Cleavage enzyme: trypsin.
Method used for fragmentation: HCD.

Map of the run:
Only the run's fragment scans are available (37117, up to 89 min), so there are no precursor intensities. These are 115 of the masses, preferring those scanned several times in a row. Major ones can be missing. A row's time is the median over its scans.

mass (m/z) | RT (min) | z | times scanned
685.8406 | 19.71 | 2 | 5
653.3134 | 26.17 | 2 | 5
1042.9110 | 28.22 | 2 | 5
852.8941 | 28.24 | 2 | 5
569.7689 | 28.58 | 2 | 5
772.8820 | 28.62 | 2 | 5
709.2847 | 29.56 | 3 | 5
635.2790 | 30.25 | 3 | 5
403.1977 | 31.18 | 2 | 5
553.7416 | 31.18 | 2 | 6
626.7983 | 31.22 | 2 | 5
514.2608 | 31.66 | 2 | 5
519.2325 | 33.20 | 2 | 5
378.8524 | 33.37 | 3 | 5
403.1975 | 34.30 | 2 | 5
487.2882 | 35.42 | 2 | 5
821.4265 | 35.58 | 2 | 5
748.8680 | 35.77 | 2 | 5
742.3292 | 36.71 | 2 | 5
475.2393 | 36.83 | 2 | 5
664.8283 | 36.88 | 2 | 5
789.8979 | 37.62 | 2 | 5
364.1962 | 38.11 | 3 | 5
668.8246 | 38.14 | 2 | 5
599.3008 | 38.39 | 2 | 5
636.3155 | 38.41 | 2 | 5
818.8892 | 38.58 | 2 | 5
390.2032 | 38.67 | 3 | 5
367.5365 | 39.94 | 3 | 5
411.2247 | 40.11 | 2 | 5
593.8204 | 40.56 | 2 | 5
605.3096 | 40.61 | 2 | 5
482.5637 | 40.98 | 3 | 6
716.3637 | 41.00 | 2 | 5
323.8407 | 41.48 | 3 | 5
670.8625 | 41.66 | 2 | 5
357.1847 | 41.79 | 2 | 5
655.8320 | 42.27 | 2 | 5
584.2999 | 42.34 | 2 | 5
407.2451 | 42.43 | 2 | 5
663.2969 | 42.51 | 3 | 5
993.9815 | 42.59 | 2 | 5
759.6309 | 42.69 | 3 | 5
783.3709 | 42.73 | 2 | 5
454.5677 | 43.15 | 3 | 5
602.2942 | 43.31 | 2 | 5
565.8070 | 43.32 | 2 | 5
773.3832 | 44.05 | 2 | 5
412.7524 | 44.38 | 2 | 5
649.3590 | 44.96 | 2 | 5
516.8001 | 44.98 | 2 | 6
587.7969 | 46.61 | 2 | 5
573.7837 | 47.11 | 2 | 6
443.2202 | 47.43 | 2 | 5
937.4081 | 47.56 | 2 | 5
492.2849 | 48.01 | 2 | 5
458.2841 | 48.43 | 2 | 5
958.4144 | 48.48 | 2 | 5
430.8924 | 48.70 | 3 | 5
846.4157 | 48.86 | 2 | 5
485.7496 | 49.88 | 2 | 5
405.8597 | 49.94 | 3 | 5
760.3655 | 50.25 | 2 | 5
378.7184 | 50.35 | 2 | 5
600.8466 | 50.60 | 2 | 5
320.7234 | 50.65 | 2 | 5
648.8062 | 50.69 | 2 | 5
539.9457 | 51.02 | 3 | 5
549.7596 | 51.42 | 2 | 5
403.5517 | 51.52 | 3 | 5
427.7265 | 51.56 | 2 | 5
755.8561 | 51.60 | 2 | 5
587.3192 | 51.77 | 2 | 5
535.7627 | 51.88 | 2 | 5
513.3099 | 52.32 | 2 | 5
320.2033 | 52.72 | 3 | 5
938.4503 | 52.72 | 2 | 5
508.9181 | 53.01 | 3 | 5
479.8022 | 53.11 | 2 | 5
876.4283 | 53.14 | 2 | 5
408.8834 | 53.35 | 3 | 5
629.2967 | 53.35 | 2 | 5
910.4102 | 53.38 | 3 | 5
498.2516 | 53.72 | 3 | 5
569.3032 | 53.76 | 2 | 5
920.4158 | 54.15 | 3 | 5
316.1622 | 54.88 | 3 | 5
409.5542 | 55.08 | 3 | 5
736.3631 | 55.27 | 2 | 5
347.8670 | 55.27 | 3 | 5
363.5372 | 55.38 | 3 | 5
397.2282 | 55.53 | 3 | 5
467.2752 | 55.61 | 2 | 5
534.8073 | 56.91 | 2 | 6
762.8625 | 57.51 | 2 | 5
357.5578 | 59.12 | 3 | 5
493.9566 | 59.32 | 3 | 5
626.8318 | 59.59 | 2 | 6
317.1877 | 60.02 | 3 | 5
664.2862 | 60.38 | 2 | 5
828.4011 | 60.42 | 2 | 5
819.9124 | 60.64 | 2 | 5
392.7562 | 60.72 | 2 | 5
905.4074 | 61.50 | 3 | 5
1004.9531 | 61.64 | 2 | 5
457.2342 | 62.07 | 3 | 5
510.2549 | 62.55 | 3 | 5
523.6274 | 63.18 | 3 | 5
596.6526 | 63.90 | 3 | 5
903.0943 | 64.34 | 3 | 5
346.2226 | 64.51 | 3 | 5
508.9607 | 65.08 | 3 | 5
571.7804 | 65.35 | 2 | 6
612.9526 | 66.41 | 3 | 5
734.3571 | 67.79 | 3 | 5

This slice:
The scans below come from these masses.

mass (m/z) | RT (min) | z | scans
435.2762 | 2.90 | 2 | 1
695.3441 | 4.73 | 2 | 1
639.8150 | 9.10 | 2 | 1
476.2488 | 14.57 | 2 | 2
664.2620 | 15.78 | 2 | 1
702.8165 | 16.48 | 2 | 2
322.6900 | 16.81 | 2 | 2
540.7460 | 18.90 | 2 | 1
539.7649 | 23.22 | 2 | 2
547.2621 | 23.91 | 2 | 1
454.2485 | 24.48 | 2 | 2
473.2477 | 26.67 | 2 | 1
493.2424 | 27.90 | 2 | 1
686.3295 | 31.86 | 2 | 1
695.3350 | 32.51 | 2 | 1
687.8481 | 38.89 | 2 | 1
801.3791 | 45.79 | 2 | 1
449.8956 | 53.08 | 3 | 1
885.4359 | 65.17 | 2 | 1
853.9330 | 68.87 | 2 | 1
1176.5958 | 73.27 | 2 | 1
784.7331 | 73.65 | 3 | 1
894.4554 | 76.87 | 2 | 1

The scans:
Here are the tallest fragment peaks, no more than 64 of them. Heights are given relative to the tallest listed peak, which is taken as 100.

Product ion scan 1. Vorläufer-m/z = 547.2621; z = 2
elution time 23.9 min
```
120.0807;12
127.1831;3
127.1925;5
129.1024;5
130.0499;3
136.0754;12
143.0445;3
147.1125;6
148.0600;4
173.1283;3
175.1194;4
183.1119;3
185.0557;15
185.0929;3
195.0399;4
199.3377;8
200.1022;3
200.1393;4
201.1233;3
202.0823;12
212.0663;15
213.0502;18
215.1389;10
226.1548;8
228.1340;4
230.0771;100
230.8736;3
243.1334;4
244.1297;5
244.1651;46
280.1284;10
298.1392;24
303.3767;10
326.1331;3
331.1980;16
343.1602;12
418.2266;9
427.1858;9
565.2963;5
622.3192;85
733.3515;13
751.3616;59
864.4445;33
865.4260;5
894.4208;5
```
Top candidate: DNLEGFSSPK (prob. 0.99)
Assigned peaks: 120.0807 -> imm F, 129.1024 -> y1-H2O+, 147.1125 -> y1+, 185.0929 -> internal SP, 200.1393 -> internal NL-CO, 202.0823 -> a2+, 212.0663 -> b2-H2O+, 213.0502 -> b2-NH3+, 215.1389 -> internal LE-CO, 226.1548 -> y2-H2O+, 228.1340 -> internal NL, 230.0771 -> b2+, 243.1334 -> internal LE, 244.1651 -> y2+, 326.1331 -> b3-NH3+, 331.1980 -> y3+, 343.1602 -> b3+, 418.2266 -> y4+, 565.2963 -> y5+, 622.3192 -> y6+, 733.3515 -> y7-H2O+, 751.3616 -> y7+, 864.4445 -> y8+

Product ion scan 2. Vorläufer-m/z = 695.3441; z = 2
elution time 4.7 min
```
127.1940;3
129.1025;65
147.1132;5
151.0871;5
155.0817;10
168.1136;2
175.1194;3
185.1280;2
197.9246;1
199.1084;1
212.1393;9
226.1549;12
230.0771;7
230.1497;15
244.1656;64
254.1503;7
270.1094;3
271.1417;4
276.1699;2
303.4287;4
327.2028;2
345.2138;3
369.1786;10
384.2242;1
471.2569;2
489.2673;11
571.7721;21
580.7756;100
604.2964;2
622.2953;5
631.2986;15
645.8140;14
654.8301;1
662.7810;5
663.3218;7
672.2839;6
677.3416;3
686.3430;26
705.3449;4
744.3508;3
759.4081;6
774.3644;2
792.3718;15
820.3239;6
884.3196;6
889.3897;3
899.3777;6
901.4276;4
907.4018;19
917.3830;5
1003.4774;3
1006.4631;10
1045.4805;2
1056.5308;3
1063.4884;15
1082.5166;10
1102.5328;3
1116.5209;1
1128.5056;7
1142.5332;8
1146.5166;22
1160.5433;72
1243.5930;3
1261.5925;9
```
Top candidate: KTPGVDSTDSGTPK (prob. 0.99)
Assigned peaks: 129.1025 -> y1-H2O+, 147.1132 -> y1+, 155.0817 -> internal PG, 199.1084 -> internal TP, 212.1393 -> b2-H2O+, 226.1549 -> y2-H2O+, 230.1497 -> b2+, 244.1656 -> y2+, 254.1503 -> internal PGV, 327.2028 -> b3+, 345.2138 -> y3+, 369.1786 -> internal PGVD, 384.2242 -> b4+, 471.2569 -> y5-H2O+, 489.2673 -> y5+, 571.7721 -> y12-H2O++, 580.7756 -> y12++, 604.2964 -> y6+, 622.2953 -> b13++, 631.2986 -> y13++, 686.3430 -> parent-H2O++, 705.3449 -> y7+, 774.3644 -> y8-H2O+, 792.3718 -> y8+, 889.3897 -> y9-H2O+, 901.4276 -> b9+, 907.4018 -> y9+, 1006.4631 -> y10+, 1045.4805 -> b11+, 1063.4884 -> y11+, 1142.5332 -> y12-H2O+, 1160.5433 -> y12+, 1261.5925 -> y13+

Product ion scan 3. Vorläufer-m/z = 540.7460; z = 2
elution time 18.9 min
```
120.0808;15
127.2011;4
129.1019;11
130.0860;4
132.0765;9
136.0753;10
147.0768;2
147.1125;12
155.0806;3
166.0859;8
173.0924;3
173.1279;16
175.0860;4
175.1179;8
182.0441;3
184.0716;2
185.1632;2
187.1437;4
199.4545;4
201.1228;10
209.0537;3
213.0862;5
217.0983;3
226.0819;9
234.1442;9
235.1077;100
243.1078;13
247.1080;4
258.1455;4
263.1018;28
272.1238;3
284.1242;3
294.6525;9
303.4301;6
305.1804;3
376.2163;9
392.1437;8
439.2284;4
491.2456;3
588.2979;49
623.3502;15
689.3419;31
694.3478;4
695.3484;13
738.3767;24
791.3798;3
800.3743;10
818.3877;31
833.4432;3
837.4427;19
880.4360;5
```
Top candidate: DFETPDAASK (prob. 0.99)
Assigned peaks: 120.0808 -> imm F, 129.1019 -> y1-H2O+, 130.0860 -> y1-NH3+, 147.1125 -> y1+, 213.0862 -> internal PD, 234.1442 -> y2+, 235.1077 -> a2+, 263.1018 -> b2+, 284.1242 -> internal PDA, 294.6525 -> y6++, 305.1804 -> y3+, 376.2163 -> y4+, 392.1437 -> b3+, 491.2456 -> y5+, 588.2979 -> y6+, 689.3419 -> y7+, 800.3743 -> y8-H2O+, 818.3877 -> y8+

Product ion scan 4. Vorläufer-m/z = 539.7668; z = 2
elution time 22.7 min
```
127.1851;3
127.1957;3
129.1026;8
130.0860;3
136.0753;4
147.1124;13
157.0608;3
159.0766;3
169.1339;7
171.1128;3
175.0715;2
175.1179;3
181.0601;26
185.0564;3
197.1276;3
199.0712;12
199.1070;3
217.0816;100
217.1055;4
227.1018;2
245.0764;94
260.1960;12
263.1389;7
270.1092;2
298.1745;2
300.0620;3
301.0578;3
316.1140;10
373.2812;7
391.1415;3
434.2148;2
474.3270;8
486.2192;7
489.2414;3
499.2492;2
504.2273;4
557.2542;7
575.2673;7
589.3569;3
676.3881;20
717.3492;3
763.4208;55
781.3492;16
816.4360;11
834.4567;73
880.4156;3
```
Top candidate: DEASSDTLLK (prob. 0.99)
Assigned peaks: 129.1026 -> y1-H2O+, 130.0860 -> y1-NH3+, 147.1124 -> y1+, 157.0608 -> internal SS-H2O, 159.0766 -> internal AS, 175.0715 -> internal SS, 217.0816 -> a2+, 245.0764 -> b2+, 260.1960 -> y2+, 316.1140 -> b3+, 373.2812 -> y3+, 474.3270 -> y4+, 589.3569 -> y5+, 676.3881 -> y6+, 763.4208 -> y7+, 834.4567 -> y8+

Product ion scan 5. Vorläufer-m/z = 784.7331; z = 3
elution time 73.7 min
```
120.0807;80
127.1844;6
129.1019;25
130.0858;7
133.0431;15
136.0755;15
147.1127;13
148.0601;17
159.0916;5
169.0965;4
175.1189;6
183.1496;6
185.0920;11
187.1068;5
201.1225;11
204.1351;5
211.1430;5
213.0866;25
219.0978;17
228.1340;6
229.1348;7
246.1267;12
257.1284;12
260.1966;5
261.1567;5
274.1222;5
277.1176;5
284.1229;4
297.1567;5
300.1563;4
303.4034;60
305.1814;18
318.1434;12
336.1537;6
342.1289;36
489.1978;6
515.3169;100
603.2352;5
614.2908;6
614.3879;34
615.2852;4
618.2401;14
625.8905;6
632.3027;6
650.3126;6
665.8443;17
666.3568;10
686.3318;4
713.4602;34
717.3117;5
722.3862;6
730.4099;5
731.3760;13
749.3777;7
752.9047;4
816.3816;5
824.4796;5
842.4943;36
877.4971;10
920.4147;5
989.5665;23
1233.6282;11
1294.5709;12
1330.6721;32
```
Top candidate: TSFVNTVC[Carbamidomethyl]LPDEFEVVPIGTK (prob. 0.99)
Assigned peaks: 120.0807 -> imm F, 129.1019 -> y1-H2O+, 130.0858 -> y1-NH3+, 133.0431 -> imm C(cam), 147.1127 -> y1+, 183.1496 -> internal LP-CO, 185.0920 -> internal PD-CO, 201.1225 -> y4-NH3++, 211.1430 -> internal LP, 213.0866 -> internal PD, 246.1267 -> internal C[Carbamidomethyl]L-CO, 274.1222 -> internal C[Carbamidomethyl]L, 277.1176 -> internal EF, 305.1814 -> y3+, 318.1434 -> b3-H2O+, 336.1537 -> b3+, 342.1289 -> internal PDE, 489.1978 -> internal PDEF, 515.3169 -> y5+, 614.3879 -> y6+, 618.2401 -> internal PDEFE, 632.3027 -> b6-H2O+, 650.3126 -> b6+, 665.8443 -> y12++, 713.4602 -> y7+, 722.3862 -> y13++, 731.3760 -> b7-H2O+, 749.3777 -> b7+, 824.4796 -> y8-H2O+, 842.4943 -> y8+, 989.5665 -> y9+, 1233.6282 -> y11+, 1330.6721 -> y12+

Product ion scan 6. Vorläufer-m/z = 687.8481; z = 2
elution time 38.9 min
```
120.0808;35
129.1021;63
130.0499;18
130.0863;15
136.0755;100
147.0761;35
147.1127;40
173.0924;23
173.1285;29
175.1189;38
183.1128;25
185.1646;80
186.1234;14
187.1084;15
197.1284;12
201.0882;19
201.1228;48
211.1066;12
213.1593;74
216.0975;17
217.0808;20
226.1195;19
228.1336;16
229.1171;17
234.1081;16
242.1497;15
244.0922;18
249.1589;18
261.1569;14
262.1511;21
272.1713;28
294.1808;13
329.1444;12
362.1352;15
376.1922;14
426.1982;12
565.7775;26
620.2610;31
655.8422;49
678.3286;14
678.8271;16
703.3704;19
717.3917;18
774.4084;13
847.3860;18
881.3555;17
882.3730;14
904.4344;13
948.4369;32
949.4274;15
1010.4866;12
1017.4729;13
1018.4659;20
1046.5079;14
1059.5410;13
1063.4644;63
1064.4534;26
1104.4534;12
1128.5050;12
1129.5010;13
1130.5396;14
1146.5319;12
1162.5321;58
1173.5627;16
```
Top candidate: unassigned

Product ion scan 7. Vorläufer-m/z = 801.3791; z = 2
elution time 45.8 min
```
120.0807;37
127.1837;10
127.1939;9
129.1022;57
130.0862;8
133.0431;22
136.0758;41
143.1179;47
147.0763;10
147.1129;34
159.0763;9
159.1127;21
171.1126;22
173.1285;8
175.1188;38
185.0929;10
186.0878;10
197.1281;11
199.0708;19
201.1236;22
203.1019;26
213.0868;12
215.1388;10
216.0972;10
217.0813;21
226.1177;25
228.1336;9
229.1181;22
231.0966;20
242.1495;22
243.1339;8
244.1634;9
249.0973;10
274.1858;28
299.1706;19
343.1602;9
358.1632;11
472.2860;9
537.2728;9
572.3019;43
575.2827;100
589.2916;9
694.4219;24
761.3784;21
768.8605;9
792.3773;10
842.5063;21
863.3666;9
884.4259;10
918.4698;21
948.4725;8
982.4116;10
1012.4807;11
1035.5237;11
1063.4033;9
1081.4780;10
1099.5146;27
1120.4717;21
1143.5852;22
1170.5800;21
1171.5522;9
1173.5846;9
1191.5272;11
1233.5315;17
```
Top candidate: SVSSAASQSLM[Oxidation]SQFR (prob. 0.75)
Assigned peaks: 120.0807 -> imm F, 159.1127 -> a2+, 175.1188 -> y1+, 343.1602 -> b4-H2O+, 537.2728 -> y4+, 792.3773 -> parent-H2O++, 884.4259 -> y7+, 1012.4807 -> y8+, 1035.5237 -> y9-CH4SO+, 1099.5146 -> y9+

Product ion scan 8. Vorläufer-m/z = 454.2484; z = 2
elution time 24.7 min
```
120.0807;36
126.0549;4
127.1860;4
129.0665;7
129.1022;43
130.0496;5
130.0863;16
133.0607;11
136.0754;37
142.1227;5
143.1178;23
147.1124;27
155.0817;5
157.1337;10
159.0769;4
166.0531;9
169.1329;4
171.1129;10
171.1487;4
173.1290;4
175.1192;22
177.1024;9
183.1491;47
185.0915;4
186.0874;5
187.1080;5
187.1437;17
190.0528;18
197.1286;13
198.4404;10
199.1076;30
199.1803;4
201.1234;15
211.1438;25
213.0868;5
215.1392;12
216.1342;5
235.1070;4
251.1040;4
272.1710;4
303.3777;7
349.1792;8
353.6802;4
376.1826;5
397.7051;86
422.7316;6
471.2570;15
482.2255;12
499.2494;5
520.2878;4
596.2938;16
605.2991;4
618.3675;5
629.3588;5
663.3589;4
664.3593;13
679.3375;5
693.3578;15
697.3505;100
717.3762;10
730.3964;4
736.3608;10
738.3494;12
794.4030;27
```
Top candidate: no reliable match

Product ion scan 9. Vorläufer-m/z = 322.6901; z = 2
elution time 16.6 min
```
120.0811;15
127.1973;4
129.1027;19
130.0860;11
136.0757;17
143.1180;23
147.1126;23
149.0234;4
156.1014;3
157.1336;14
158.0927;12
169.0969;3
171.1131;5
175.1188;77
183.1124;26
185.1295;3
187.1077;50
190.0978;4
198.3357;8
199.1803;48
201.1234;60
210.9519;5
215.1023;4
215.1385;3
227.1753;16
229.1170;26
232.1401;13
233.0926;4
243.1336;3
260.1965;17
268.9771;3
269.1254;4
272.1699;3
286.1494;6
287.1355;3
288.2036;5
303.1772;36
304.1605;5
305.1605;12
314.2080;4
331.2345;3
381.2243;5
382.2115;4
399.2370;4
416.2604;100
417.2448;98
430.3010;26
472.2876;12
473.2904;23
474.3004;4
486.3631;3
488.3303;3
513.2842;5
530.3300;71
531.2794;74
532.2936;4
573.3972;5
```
Top candidate: no reliable match

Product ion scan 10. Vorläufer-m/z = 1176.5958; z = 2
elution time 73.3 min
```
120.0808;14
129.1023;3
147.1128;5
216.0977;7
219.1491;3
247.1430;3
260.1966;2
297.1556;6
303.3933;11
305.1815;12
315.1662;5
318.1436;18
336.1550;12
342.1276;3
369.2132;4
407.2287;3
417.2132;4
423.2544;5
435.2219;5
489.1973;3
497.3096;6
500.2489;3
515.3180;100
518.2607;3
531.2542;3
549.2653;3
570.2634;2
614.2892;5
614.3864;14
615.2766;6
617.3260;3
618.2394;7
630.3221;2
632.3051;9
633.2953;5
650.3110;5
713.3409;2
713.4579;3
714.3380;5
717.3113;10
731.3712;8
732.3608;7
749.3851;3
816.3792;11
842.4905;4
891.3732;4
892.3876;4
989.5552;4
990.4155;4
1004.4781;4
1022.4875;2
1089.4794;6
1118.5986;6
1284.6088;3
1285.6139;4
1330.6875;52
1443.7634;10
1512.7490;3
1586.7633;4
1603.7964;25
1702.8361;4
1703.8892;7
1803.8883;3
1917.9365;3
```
Same neutral mass as scan 5, at another charge and at about the same time. The peaks in common include scan 5's y1+, y3+, y5+, y6+, y7+, y8+, y9+ and y12+.
Top candidate: TSFVNTVC[Carbamidomethyl]LPDEFEVVPIGTK (prob. 0.99)
Assigned peaks: 120.0808 -> imm F, 129.1023 -> y1-H2O+, 147.1128 -> y1+, 216.0977 -> internal NT, 219.1491 -> internal FV-CO, 247.1430 -> internal FV, 297.1556 -> internal VNT-H2O, 305.1815 -> y3+, 315.1662 -> internal VNT, 318.1436 -> b3-H2O+, 336.1550 -> b3+, 342.1276 -> internal PDE, 369.2132 -> internal PIGT, 407.2287 -> a4+, 417.2132 -> b4-H2O+, 435.2219 -> b4+, 489.1973 -> internal PDEF, 497.3096 -> y5-H2O+, 515.3180 -> y5+, 531.2542 -> b5-H2O+, 549.2653 -> b5+, 614.3864 -> y6+, 617.3260 -> y11++, 618.2394 -> internal PDEFE, 632.3051 -> b6-H2O+, 633.2953 -> b6-NH3+, 650.3110 -> b6+, 713.4579 -> y7+, 717.3113 -> internal PDEFEV, 731.3712 -> b7-H2O+, 732.3608 -> b7-NH3+, 749.3851 -> b7+, 842.4905 -> y8+, 892.3876 -> b8-NH3+, 989.5552 -> y9+, 1004.4781 -> b9-H2O+, 1022.4875 -> b9+, 1118.5986 -> y10+, 1330.6875 -> y12+, 1443.7634 -> y13+, 1586.7633 -> y14-NH3+, 1603.7964 -> y14+, 1803.8883 -> y16+, 1917.9365 -> y17+

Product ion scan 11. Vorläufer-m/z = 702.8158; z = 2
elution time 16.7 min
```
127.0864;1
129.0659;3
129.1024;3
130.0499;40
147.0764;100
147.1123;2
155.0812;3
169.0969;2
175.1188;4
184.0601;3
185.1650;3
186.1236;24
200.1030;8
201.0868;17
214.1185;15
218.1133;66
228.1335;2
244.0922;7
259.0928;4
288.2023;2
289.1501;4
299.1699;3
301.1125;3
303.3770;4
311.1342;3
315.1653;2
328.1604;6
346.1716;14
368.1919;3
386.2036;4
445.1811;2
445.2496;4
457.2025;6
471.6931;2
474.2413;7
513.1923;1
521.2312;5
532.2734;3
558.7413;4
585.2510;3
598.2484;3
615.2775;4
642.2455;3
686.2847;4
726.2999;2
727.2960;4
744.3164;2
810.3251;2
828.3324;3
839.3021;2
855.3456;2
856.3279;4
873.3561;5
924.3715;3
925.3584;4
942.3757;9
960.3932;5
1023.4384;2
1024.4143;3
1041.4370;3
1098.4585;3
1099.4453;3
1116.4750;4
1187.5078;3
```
Top candidate: NVNEGTEESVGAAQ (prob. 0.99)
Assigned peaks: 129.0659 -> y1-H2O+, 130.0499 -> y1-NH3+, 147.0764 -> y1+, 186.1236 -> a2+, 200.1030 -> y2-H2O+, 201.0868 -> y2-NH3+, 214.1185 -> b2+, 218.1133 -> y2+, 228.1335 -> internal VGA, 244.0922 -> internal NE, 259.0928 -> internal EE, 289.1501 -> y3+, 299.1699 -> internal VGAA, 301.1125 -> internal NEG, 311.1342 -> b3-NH3+, 315.1653 -> internal SVGA, 328.1604 -> b3+, 346.1716 -> y4+, 457.2025 -> b4+, 532.2734 -> y6+, 598.2484 -> b6-NH3+, 615.2775 -> b6+, 726.2999 -> b7-H2O+, 727.2960 -> b7-NH3+, 744.3164 -> b7+, 855.3456 -> b8-H2O+, 856.3279 -> b8-NH3+, 873.3561 -> b8+, 942.3757 -> b9-H2O+, 960.3932 -> b9+, 1041.4370 -> b10-H2O+, 1098.4585 -> b11-H2O+, 1099.4453 -> b11-NH3+, 1116.4750 -> b11+, 1187.5078 -> b12+

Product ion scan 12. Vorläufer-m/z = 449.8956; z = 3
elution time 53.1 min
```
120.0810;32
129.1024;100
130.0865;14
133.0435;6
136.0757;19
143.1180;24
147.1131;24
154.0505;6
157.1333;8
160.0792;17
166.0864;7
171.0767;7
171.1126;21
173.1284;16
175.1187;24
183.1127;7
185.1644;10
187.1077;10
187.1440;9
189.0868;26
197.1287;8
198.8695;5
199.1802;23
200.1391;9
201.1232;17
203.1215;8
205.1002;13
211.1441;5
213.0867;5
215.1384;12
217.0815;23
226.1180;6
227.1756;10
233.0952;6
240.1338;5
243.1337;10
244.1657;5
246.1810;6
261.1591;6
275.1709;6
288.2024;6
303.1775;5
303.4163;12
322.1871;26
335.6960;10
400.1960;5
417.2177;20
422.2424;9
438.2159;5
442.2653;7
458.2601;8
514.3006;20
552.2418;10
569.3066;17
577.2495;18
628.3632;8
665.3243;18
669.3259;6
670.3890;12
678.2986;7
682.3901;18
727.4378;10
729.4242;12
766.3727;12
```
Top candidate: AKLELDTC[Carbamidomethyl]NQR (prob. 0.90)
Assigned peaks: 133.0435 -> imm C(cam), 175.1187 -> y1+, 183.1127 -> b2-NH3+, 200.1391 -> b2+, 303.1775 -> y2+, 400.1960 -> y3-NH3+, 417.2177 -> y3+, 442.2653 -> b4+, 577.2495 -> y4+, 678.2986 -> y5+

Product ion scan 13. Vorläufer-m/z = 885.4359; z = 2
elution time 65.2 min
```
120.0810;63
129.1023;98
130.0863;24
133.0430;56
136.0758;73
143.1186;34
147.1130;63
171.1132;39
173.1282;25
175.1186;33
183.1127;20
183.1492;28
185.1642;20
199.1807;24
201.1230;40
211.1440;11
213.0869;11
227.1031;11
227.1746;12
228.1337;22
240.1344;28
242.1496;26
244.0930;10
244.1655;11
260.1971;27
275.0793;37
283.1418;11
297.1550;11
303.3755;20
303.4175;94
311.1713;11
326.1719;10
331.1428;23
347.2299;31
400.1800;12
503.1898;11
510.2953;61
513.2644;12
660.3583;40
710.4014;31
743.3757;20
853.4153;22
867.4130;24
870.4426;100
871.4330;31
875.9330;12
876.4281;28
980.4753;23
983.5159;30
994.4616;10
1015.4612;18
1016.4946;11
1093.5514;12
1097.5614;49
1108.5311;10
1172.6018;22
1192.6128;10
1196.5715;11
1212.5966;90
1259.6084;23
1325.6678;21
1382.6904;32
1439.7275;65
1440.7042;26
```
Top candidate: VAC[Carbamidomethyl]GGLDNIC[Carbamidomethyl]SIYSLK (prob. 0.99)
Assigned peaks: 129.1023 -> y1-H2O+, 130.0863 -> y1-NH3+, 133.0430 -> imm C(cam), 136.0758 -> imm Y, 143.1186 -> a2+, 147.1130 -> y1+, 171.1132 -> b2+, 173.1282 -> internal SI-CO, 183.1127 -> internal SI-H2O, 201.1230 -> internal SI, 228.1337 -> internal NI, 260.1971 -> y2+, 275.0793 -> internal C[Carbamidomethyl]GG, 331.1428 -> b3+, 347.2299 -> y3+, 400.1800 -> internal GLDN, 503.1898 -> internal DNIC[Carbamidomethyl], 510.2953 -> y4+, 710.4014 -> y6+, 853.4153 -> y7-NH3+, 870.4426 -> y7+, 876.4281 -> parent-H2O++, 983.5159 -> y8+, 1097.5614 -> y9+, 1212.5966 -> y10+, 1325.6678 -> y11+, 1382.6904 -> y12+, 1439.7275 -> y13+

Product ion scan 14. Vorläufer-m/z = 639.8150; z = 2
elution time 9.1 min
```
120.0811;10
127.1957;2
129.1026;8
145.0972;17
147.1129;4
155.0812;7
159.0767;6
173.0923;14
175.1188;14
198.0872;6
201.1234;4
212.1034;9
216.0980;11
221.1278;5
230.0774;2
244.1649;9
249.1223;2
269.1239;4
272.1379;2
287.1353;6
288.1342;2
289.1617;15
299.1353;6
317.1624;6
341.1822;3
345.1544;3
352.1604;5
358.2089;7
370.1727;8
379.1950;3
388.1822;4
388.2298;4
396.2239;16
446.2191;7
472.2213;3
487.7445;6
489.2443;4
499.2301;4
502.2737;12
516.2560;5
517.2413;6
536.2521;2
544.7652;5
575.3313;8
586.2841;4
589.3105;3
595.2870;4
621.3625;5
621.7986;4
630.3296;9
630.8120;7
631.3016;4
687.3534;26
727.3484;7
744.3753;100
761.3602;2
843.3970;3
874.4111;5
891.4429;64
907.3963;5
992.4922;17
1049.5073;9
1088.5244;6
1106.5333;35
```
Top candidate: ATGGTFGGQNVNR (prob. 0.99)
Assigned peaks: 120.0811 -> imm F, 145.0972 -> a2+, 155.0812 -> b2-H2O+, 159.0767 -> internal TG, 173.0923 -> b2+, 175.1188 -> y1+, 198.0872 -> internal TGG-H2O, 212.1034 -> b3-H2O+, 216.0980 -> internal TGG, 221.1278 -> internal TF-CO, 249.1223 -> internal TF, 269.1239 -> b4-H2O+, 272.1379 -> y2-NH3+, 287.1353 -> b4+, 289.1617 -> y2+, 370.1727 -> b5-H2O+, 388.1822 -> b5+, 388.2298 -> y3+, 487.7445 -> y9-H2O++, 502.2737 -> y4+, 516.2560 -> y10-H2O++, 517.2413 -> b6-H2O+, 544.7652 -> y11-H2O++, 595.2870 -> y12-H2O++, 630.3296 -> y5+, 630.8120 -> parent-H2O++, 631.3016 -> parent-NH3++, 687.3534 -> y6+, 727.3484 -> y7-NH3+, 744.3753 -> y7+, 874.4111 -> y8-NH3+, 891.4429 -> y8+, 992.4922 -> y9+, 1049.5073 -> y10+, 1088.5244 -> y11-H2O+, 1106.5333 -> y11+

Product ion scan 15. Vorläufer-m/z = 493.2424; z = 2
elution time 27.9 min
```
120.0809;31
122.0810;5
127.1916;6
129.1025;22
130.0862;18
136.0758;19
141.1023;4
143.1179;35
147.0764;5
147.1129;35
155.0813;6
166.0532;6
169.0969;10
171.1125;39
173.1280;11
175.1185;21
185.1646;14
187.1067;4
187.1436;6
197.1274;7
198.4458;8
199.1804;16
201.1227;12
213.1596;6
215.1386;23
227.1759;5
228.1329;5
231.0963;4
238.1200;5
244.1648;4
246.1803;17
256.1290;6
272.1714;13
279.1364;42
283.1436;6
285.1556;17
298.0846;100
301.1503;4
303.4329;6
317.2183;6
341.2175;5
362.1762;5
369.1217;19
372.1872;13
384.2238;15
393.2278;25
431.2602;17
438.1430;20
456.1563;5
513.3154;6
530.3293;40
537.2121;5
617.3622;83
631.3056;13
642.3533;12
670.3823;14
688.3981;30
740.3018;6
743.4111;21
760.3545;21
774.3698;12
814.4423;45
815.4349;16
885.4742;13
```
Top candidate: C[Pyro-carbamidomethyl]GPASVNAVK (prob. 0.75)
Assigned peaks: 129.1025 -> y1-H2O+, 130.0862 -> y1-NH3+, 141.1023 -> internal PA-CO, 143.1179 -> internal AV-CO, 147.1129 -> y1+, 155.0813 -> internal GP, 169.0969 -> internal PA, 171.1125 -> internal AV, 187.1067 -> internal SV, 238.1200 -> internal PAS-H2O, 246.1803 -> y2+, 256.1290 -> internal PAS, 285.1556 -> internal VNA, 298.0846 -> b3+, 301.1503 -> internal SVN, 317.2183 -> y3+, 369.1217 -> b4+, 372.1872 -> internal ASVN, 384.2238 -> y8-H2O++, 393.2278 -> y8++, 431.2602 -> y4+, 438.1430 -> b5-H2O+, 456.1563 -> b5+, 530.3293 -> y5+, 537.2121 -> b6-H2O+, 617.3622 -> y6+, 670.3823 -> y7-H2O+, 688.3981 -> y7+, 740.3018 -> b8+

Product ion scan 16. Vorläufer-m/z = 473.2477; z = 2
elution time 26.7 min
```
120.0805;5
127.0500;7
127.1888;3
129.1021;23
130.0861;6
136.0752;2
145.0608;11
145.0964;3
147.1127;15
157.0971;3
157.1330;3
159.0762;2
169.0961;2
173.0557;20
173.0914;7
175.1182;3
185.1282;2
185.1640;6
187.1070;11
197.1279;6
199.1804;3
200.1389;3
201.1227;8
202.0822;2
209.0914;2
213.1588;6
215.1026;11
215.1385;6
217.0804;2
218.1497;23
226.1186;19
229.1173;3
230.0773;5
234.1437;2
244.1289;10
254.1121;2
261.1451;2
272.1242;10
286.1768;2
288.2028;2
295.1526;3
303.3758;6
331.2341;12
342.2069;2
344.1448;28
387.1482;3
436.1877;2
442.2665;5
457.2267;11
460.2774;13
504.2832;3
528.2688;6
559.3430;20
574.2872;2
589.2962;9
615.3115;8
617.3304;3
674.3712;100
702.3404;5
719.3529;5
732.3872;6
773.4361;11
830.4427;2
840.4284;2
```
Top candidate: DGVDVEIAK (prob. 0.99)
Assigned peaks: 129.1021 -> y1-H2O+, 130.0861 -> y1-NH3+, 145.0608 -> a2+, 147.1127 -> y1+, 157.0971 -> internal GV, 157.1330 -> internal IA-CO, 173.0557 -> b2+, 185.1282 -> internal IA, 187.1070 -> internal VD-CO, 200.1389 -> y2-H2O+, 201.1227 -> y2-NH3+, 215.1026 -> internal VD, 218.1497 -> y2+, 229.1173 -> internal VE, 244.1289 -> a3+, 254.1121 -> b3-H2O+, 272.1242 -> b3+, 331.2341 -> y3+, 344.1448 -> internal DVE, 387.1482 -> b4+, 442.2665 -> y4-H2O+, 457.2267 -> internal DVEI, 460.2774 -> y4+, 559.3430 -> y5+, 674.3712 -> y6+, 773.4361 -> y7+

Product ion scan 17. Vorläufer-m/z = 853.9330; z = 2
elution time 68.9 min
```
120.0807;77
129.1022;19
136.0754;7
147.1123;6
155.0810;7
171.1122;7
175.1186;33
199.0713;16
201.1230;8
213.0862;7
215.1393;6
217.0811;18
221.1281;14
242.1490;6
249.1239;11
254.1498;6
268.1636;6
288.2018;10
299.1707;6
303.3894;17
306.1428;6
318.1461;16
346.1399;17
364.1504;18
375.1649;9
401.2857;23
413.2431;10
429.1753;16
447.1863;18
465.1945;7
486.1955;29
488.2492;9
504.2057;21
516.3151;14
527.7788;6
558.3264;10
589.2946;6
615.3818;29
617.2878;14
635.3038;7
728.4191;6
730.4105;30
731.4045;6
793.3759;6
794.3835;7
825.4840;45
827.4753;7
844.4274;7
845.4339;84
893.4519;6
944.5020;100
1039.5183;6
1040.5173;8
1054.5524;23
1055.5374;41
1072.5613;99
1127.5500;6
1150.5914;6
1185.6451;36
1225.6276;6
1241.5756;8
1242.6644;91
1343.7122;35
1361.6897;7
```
Top candidate: ESFTGLQVDDVDLIR (prob. 0.99)
Assigned peaks: 120.0807 -> imm F, 171.1122 -> internal GL, 175.1186 -> y1+, 199.0713 -> b2-H2O+, 217.0811 -> b2+, 221.1281 -> internal FT-CO, 242.1490 -> internal LQ, 249.1239 -> internal FT, 288.2018 -> y2+, 299.1707 -> internal GLQ, 306.1428 -> internal FTG, 346.1399 -> b3-H2O+, 364.1504 -> b3+, 401.2857 -> y3+, 447.1863 -> b4-H2O+, 465.1945 -> b4+, 504.2057 -> b5-H2O+, 516.3151 -> y4+, 527.7788 -> y9-H2O++, 615.3818 -> y5+, 617.2878 -> b6-H2O+, 635.3038 -> b6+, 730.4105 -> y6+, 845.4339 -> y7+, 944.5020 -> y8+, 1054.5524 -> y9-H2O+, 1055.5374 -> y9-NH3+, 1072.5613 -> y9+, 1185.6451 -> y10+, 1242.6644 -> y11+, 1343.7122 -> y12+

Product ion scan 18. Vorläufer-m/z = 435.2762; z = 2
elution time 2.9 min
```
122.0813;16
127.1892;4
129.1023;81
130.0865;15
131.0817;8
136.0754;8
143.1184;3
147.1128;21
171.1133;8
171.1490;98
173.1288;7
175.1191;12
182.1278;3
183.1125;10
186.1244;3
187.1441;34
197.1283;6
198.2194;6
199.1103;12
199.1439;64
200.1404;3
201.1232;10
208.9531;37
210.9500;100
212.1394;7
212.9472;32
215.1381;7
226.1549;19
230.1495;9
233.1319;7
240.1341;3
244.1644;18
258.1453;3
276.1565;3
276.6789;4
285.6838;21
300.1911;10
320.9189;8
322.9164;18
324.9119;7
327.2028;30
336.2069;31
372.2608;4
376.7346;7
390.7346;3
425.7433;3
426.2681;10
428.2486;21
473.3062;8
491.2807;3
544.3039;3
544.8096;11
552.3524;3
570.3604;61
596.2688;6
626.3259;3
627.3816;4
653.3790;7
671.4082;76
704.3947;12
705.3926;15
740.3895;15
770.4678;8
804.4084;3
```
Top candidate: VVTPTKPK (prob. 0.99)
Assigned peaks: 129.1023 -> y1-H2O+, 130.0865 -> y1-NH3+, 147.1128 -> y1+, 171.1490 -> a2+, 173.1288 -> internal VT-CO, 183.1125 -> internal VT-H2O, 199.1439 -> b2+, 201.1232 -> internal VT, 212.1394 -> internal TK-H2O, 226.1549 -> y2-H2O+, 230.1495 -> internal TK, 244.1644 -> y2+, 276.6789 -> y5-H2O++, 285.6838 -> y5++, 300.1911 -> b3+, 327.2028 -> y6-H2O++, 336.2069 -> y6++, 372.2608 -> y3+, 376.7346 -> y7-H2O++, 426.2681 -> parent-H2O++, 428.2486 -> internal TPTK, 473.3062 -> y4+, 552.3524 -> y5-H2O+, 570.3604 -> y5+, 671.4082 -> y6+

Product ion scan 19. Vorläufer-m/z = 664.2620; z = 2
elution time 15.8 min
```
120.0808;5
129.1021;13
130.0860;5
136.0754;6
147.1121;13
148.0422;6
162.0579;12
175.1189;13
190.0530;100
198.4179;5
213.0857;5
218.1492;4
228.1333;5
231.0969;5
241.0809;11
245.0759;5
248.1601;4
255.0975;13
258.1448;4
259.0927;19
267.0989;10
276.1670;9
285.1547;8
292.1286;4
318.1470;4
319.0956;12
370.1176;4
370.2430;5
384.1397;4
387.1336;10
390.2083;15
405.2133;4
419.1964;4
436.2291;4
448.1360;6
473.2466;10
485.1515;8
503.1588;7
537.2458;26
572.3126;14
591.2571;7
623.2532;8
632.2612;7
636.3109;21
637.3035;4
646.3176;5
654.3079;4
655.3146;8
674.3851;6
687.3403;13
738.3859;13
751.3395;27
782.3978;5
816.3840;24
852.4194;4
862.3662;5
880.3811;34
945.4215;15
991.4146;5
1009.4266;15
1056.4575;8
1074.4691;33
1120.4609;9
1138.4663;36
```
Top candidate: [Acetyl]-M[Oxidation]EEEDVM[Oxidation]NTR (prob. 0.99)
Assigned peaks: 162.0579 -> a1+, 175.1189 -> y1+, 190.0530 -> b1+, 231.0969 -> internal EE-CO, 241.0809 -> internal EE-H2O, 245.0759 -> internal ED, 255.0975 -> b2-CH4SO+, 259.0927 -> internal EE, 276.1670 -> y2+, 319.0956 -> b2+, 384.1397 -> b3-CH4SO+, 390.2083 -> y3+, 448.1360 -> b3+, 473.2466 -> y4-CH4SO+, 503.1588 -> internal EEED, 537.2458 -> y4+, 572.3126 -> y5-CH4SO+, 632.2612 -> parent-CH4SO++, 636.3109 -> y5+, 687.3403 -> y6-CH4SO+, 751.3395 -> y6+, 816.3840 -> y7-CH4SO+, 862.3662 -> y7-H2O+, 880.3811 -> y7+, 945.4215 -> y8-CH4SO+, 991.4146 -> y8-H2O+, 1009.4266 -> y8+, 1074.4691 -> y9-CH4SO+, 1120.4609 -> y9-H2O+, 1138.4663 -> y9+

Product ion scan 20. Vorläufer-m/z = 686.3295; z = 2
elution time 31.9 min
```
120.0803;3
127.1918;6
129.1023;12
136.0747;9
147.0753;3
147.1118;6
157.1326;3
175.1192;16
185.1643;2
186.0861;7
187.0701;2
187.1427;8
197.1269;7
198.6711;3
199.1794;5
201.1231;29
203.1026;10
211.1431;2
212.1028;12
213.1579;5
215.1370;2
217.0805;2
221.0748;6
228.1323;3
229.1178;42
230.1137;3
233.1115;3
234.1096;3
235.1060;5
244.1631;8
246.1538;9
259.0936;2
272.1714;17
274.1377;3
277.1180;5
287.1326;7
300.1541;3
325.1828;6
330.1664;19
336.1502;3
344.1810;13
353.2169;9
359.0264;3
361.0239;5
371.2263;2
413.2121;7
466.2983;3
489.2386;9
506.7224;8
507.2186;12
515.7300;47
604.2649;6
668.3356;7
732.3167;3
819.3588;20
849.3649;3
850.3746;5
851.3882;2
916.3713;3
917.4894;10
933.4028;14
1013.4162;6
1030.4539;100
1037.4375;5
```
Top candidate: DLIPNSQDNEAR (prob. 0.99)
Assigned peaks: 175.1192 -> y1+, 201.1231 -> a2+, 211.1431 -> internal IP, 212.1028 -> internal PN, 229.1178 -> b2+, 246.1538 -> y2+, 489.2386 -> y4+, 506.7224 -> y9-H2O++, 507.2186 -> y9-NH3++, 515.7300 -> y9++, 604.2649 -> y5+, 732.3167 -> y6+, 819.3588 -> y7+, 916.3713 -> y8-NH3+, 933.4028 -> y8+, 1013.4162 -> y9-NH3+, 1030.4539 -> y9+

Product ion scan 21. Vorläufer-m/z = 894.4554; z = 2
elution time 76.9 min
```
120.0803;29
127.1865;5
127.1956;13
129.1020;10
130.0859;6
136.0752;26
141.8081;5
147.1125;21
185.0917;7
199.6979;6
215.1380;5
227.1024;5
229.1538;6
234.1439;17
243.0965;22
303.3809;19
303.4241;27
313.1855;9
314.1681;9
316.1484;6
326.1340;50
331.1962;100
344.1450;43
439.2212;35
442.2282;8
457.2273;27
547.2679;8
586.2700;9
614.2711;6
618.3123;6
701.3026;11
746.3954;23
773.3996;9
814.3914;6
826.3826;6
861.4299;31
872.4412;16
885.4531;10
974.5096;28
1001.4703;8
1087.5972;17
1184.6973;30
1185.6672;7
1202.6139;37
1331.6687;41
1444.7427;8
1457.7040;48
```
Top candidate: [Acetyl]-AETLEDLIDKATDPSK (prob. 0.90)
Assigned peaks: 129.1020 -> y1-H2O+, 130.0859 -> y1-NH3+, 147.1125 -> y1+, 185.0917 -> internal PS, 215.1380 -> internal TL, 234.1439 -> y2+, 243.0965 -> b2+, 313.1855 -> y3-H2O+, 314.1681 -> y3-NH3+, 316.1484 -> a3+, 326.1340 -> b3-H2O+, 331.1962 -> y3+, 344.1450 -> b3+, 439.2212 -> b4-H2O+, 457.2273 -> b4+, 547.2679 -> y5+, 586.2700 -> b5+, 618.3123 -> y6+, 701.3026 -> b6+, 746.3954 -> y7+, 773.3996 -> y14++, 814.3914 -> b7+, 861.4299 -> y8+, 885.4531 -> parent-H2O++, 974.5096 -> y9+, 1087.5972 -> y10+, 1202.6139 -> y11+, 1331.6687 -> y12+, 1444.7427 -> y13+, 1457.7040 -> b13+

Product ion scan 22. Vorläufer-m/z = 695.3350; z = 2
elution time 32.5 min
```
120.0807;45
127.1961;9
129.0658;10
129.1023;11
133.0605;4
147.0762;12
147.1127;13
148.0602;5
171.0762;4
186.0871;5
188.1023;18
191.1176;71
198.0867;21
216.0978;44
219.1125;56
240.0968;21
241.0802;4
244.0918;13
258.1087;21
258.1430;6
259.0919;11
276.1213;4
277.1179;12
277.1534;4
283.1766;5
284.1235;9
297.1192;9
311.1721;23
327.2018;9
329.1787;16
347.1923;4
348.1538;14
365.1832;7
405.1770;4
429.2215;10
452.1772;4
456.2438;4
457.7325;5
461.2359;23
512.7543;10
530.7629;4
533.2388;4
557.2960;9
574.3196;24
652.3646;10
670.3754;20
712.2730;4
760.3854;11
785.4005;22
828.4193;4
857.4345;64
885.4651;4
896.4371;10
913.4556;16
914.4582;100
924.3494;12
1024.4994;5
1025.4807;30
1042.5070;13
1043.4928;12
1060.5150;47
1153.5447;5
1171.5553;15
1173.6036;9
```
Top candidate: no confident match

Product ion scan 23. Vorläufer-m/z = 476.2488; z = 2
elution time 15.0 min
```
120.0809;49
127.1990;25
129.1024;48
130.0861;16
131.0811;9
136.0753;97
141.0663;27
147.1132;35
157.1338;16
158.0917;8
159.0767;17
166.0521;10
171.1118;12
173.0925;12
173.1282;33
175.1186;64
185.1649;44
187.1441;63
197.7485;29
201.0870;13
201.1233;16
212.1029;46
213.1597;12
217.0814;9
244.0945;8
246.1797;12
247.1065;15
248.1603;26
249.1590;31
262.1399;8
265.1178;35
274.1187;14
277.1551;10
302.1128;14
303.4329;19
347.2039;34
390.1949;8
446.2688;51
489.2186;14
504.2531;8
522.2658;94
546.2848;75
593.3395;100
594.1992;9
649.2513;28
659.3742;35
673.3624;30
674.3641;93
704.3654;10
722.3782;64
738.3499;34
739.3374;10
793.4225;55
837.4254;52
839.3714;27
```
Top candidate: GTAEFVTAR (prob. 0.98)
Assigned peaks: 120.0809 -> imm F, 131.0811 -> a2+, 141.0663 -> b2-H2O+, 158.0917 -> y1-NH3+, 159.0767 -> b2+, 175.1186 -> y1+, 212.1029 -> b3-H2O+, 347.2039 -> y3+, 446.2688 -> y4+, 593.3395 -> y5+, 704.3654 -> y6-H2O+, 722.3782 -> y6+, 793.4225 -> y7+

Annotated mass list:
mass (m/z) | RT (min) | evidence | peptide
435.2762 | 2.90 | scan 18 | VVTPTKPK
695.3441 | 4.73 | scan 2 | KTPGVDSTDSGTPK
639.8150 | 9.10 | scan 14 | ATGGTFGGQNVNR
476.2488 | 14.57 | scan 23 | GTAEFVTAR
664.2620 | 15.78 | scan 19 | [Acetyl]-M[Oxidation]EEEDVM[Oxidation]NTR
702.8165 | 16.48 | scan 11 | NVNEGTEESVGAAQ
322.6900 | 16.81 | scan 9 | unlabelled
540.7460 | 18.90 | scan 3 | DFETPDAASK
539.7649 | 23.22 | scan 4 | DEASSDTLLK
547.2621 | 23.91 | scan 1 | DNLEGFSSPK
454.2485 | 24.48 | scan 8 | unlabelled
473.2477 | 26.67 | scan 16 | DGVDVEIAK
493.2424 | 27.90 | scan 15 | C[Pyro-carbamidomethyl]GPASVNAVK (uncertain)
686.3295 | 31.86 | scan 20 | DLIPNSQDNEAR
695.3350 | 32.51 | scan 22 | unlabelled
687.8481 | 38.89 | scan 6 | unlabelled
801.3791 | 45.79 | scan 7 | SVSSAASQSLM[Oxidation]SQFR (uncertain)
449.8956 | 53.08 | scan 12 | AKLELDTC[Carbamidomethyl]NQR
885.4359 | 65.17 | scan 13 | VAC[Carbamidomethyl]GGLDNIC[Carbamidomethyl]SIYSLK
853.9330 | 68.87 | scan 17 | ESFTGLQVDDVDLIR
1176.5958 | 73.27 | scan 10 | TSFVNTVC[Carbamidomethyl]LPDEFEVVPIGTK
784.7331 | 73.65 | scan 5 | TSFVNTVC[Carbamidomethyl]LPDEFEVVPIGTK
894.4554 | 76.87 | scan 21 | [Acetyl]-AETLEDLIDKATDPSK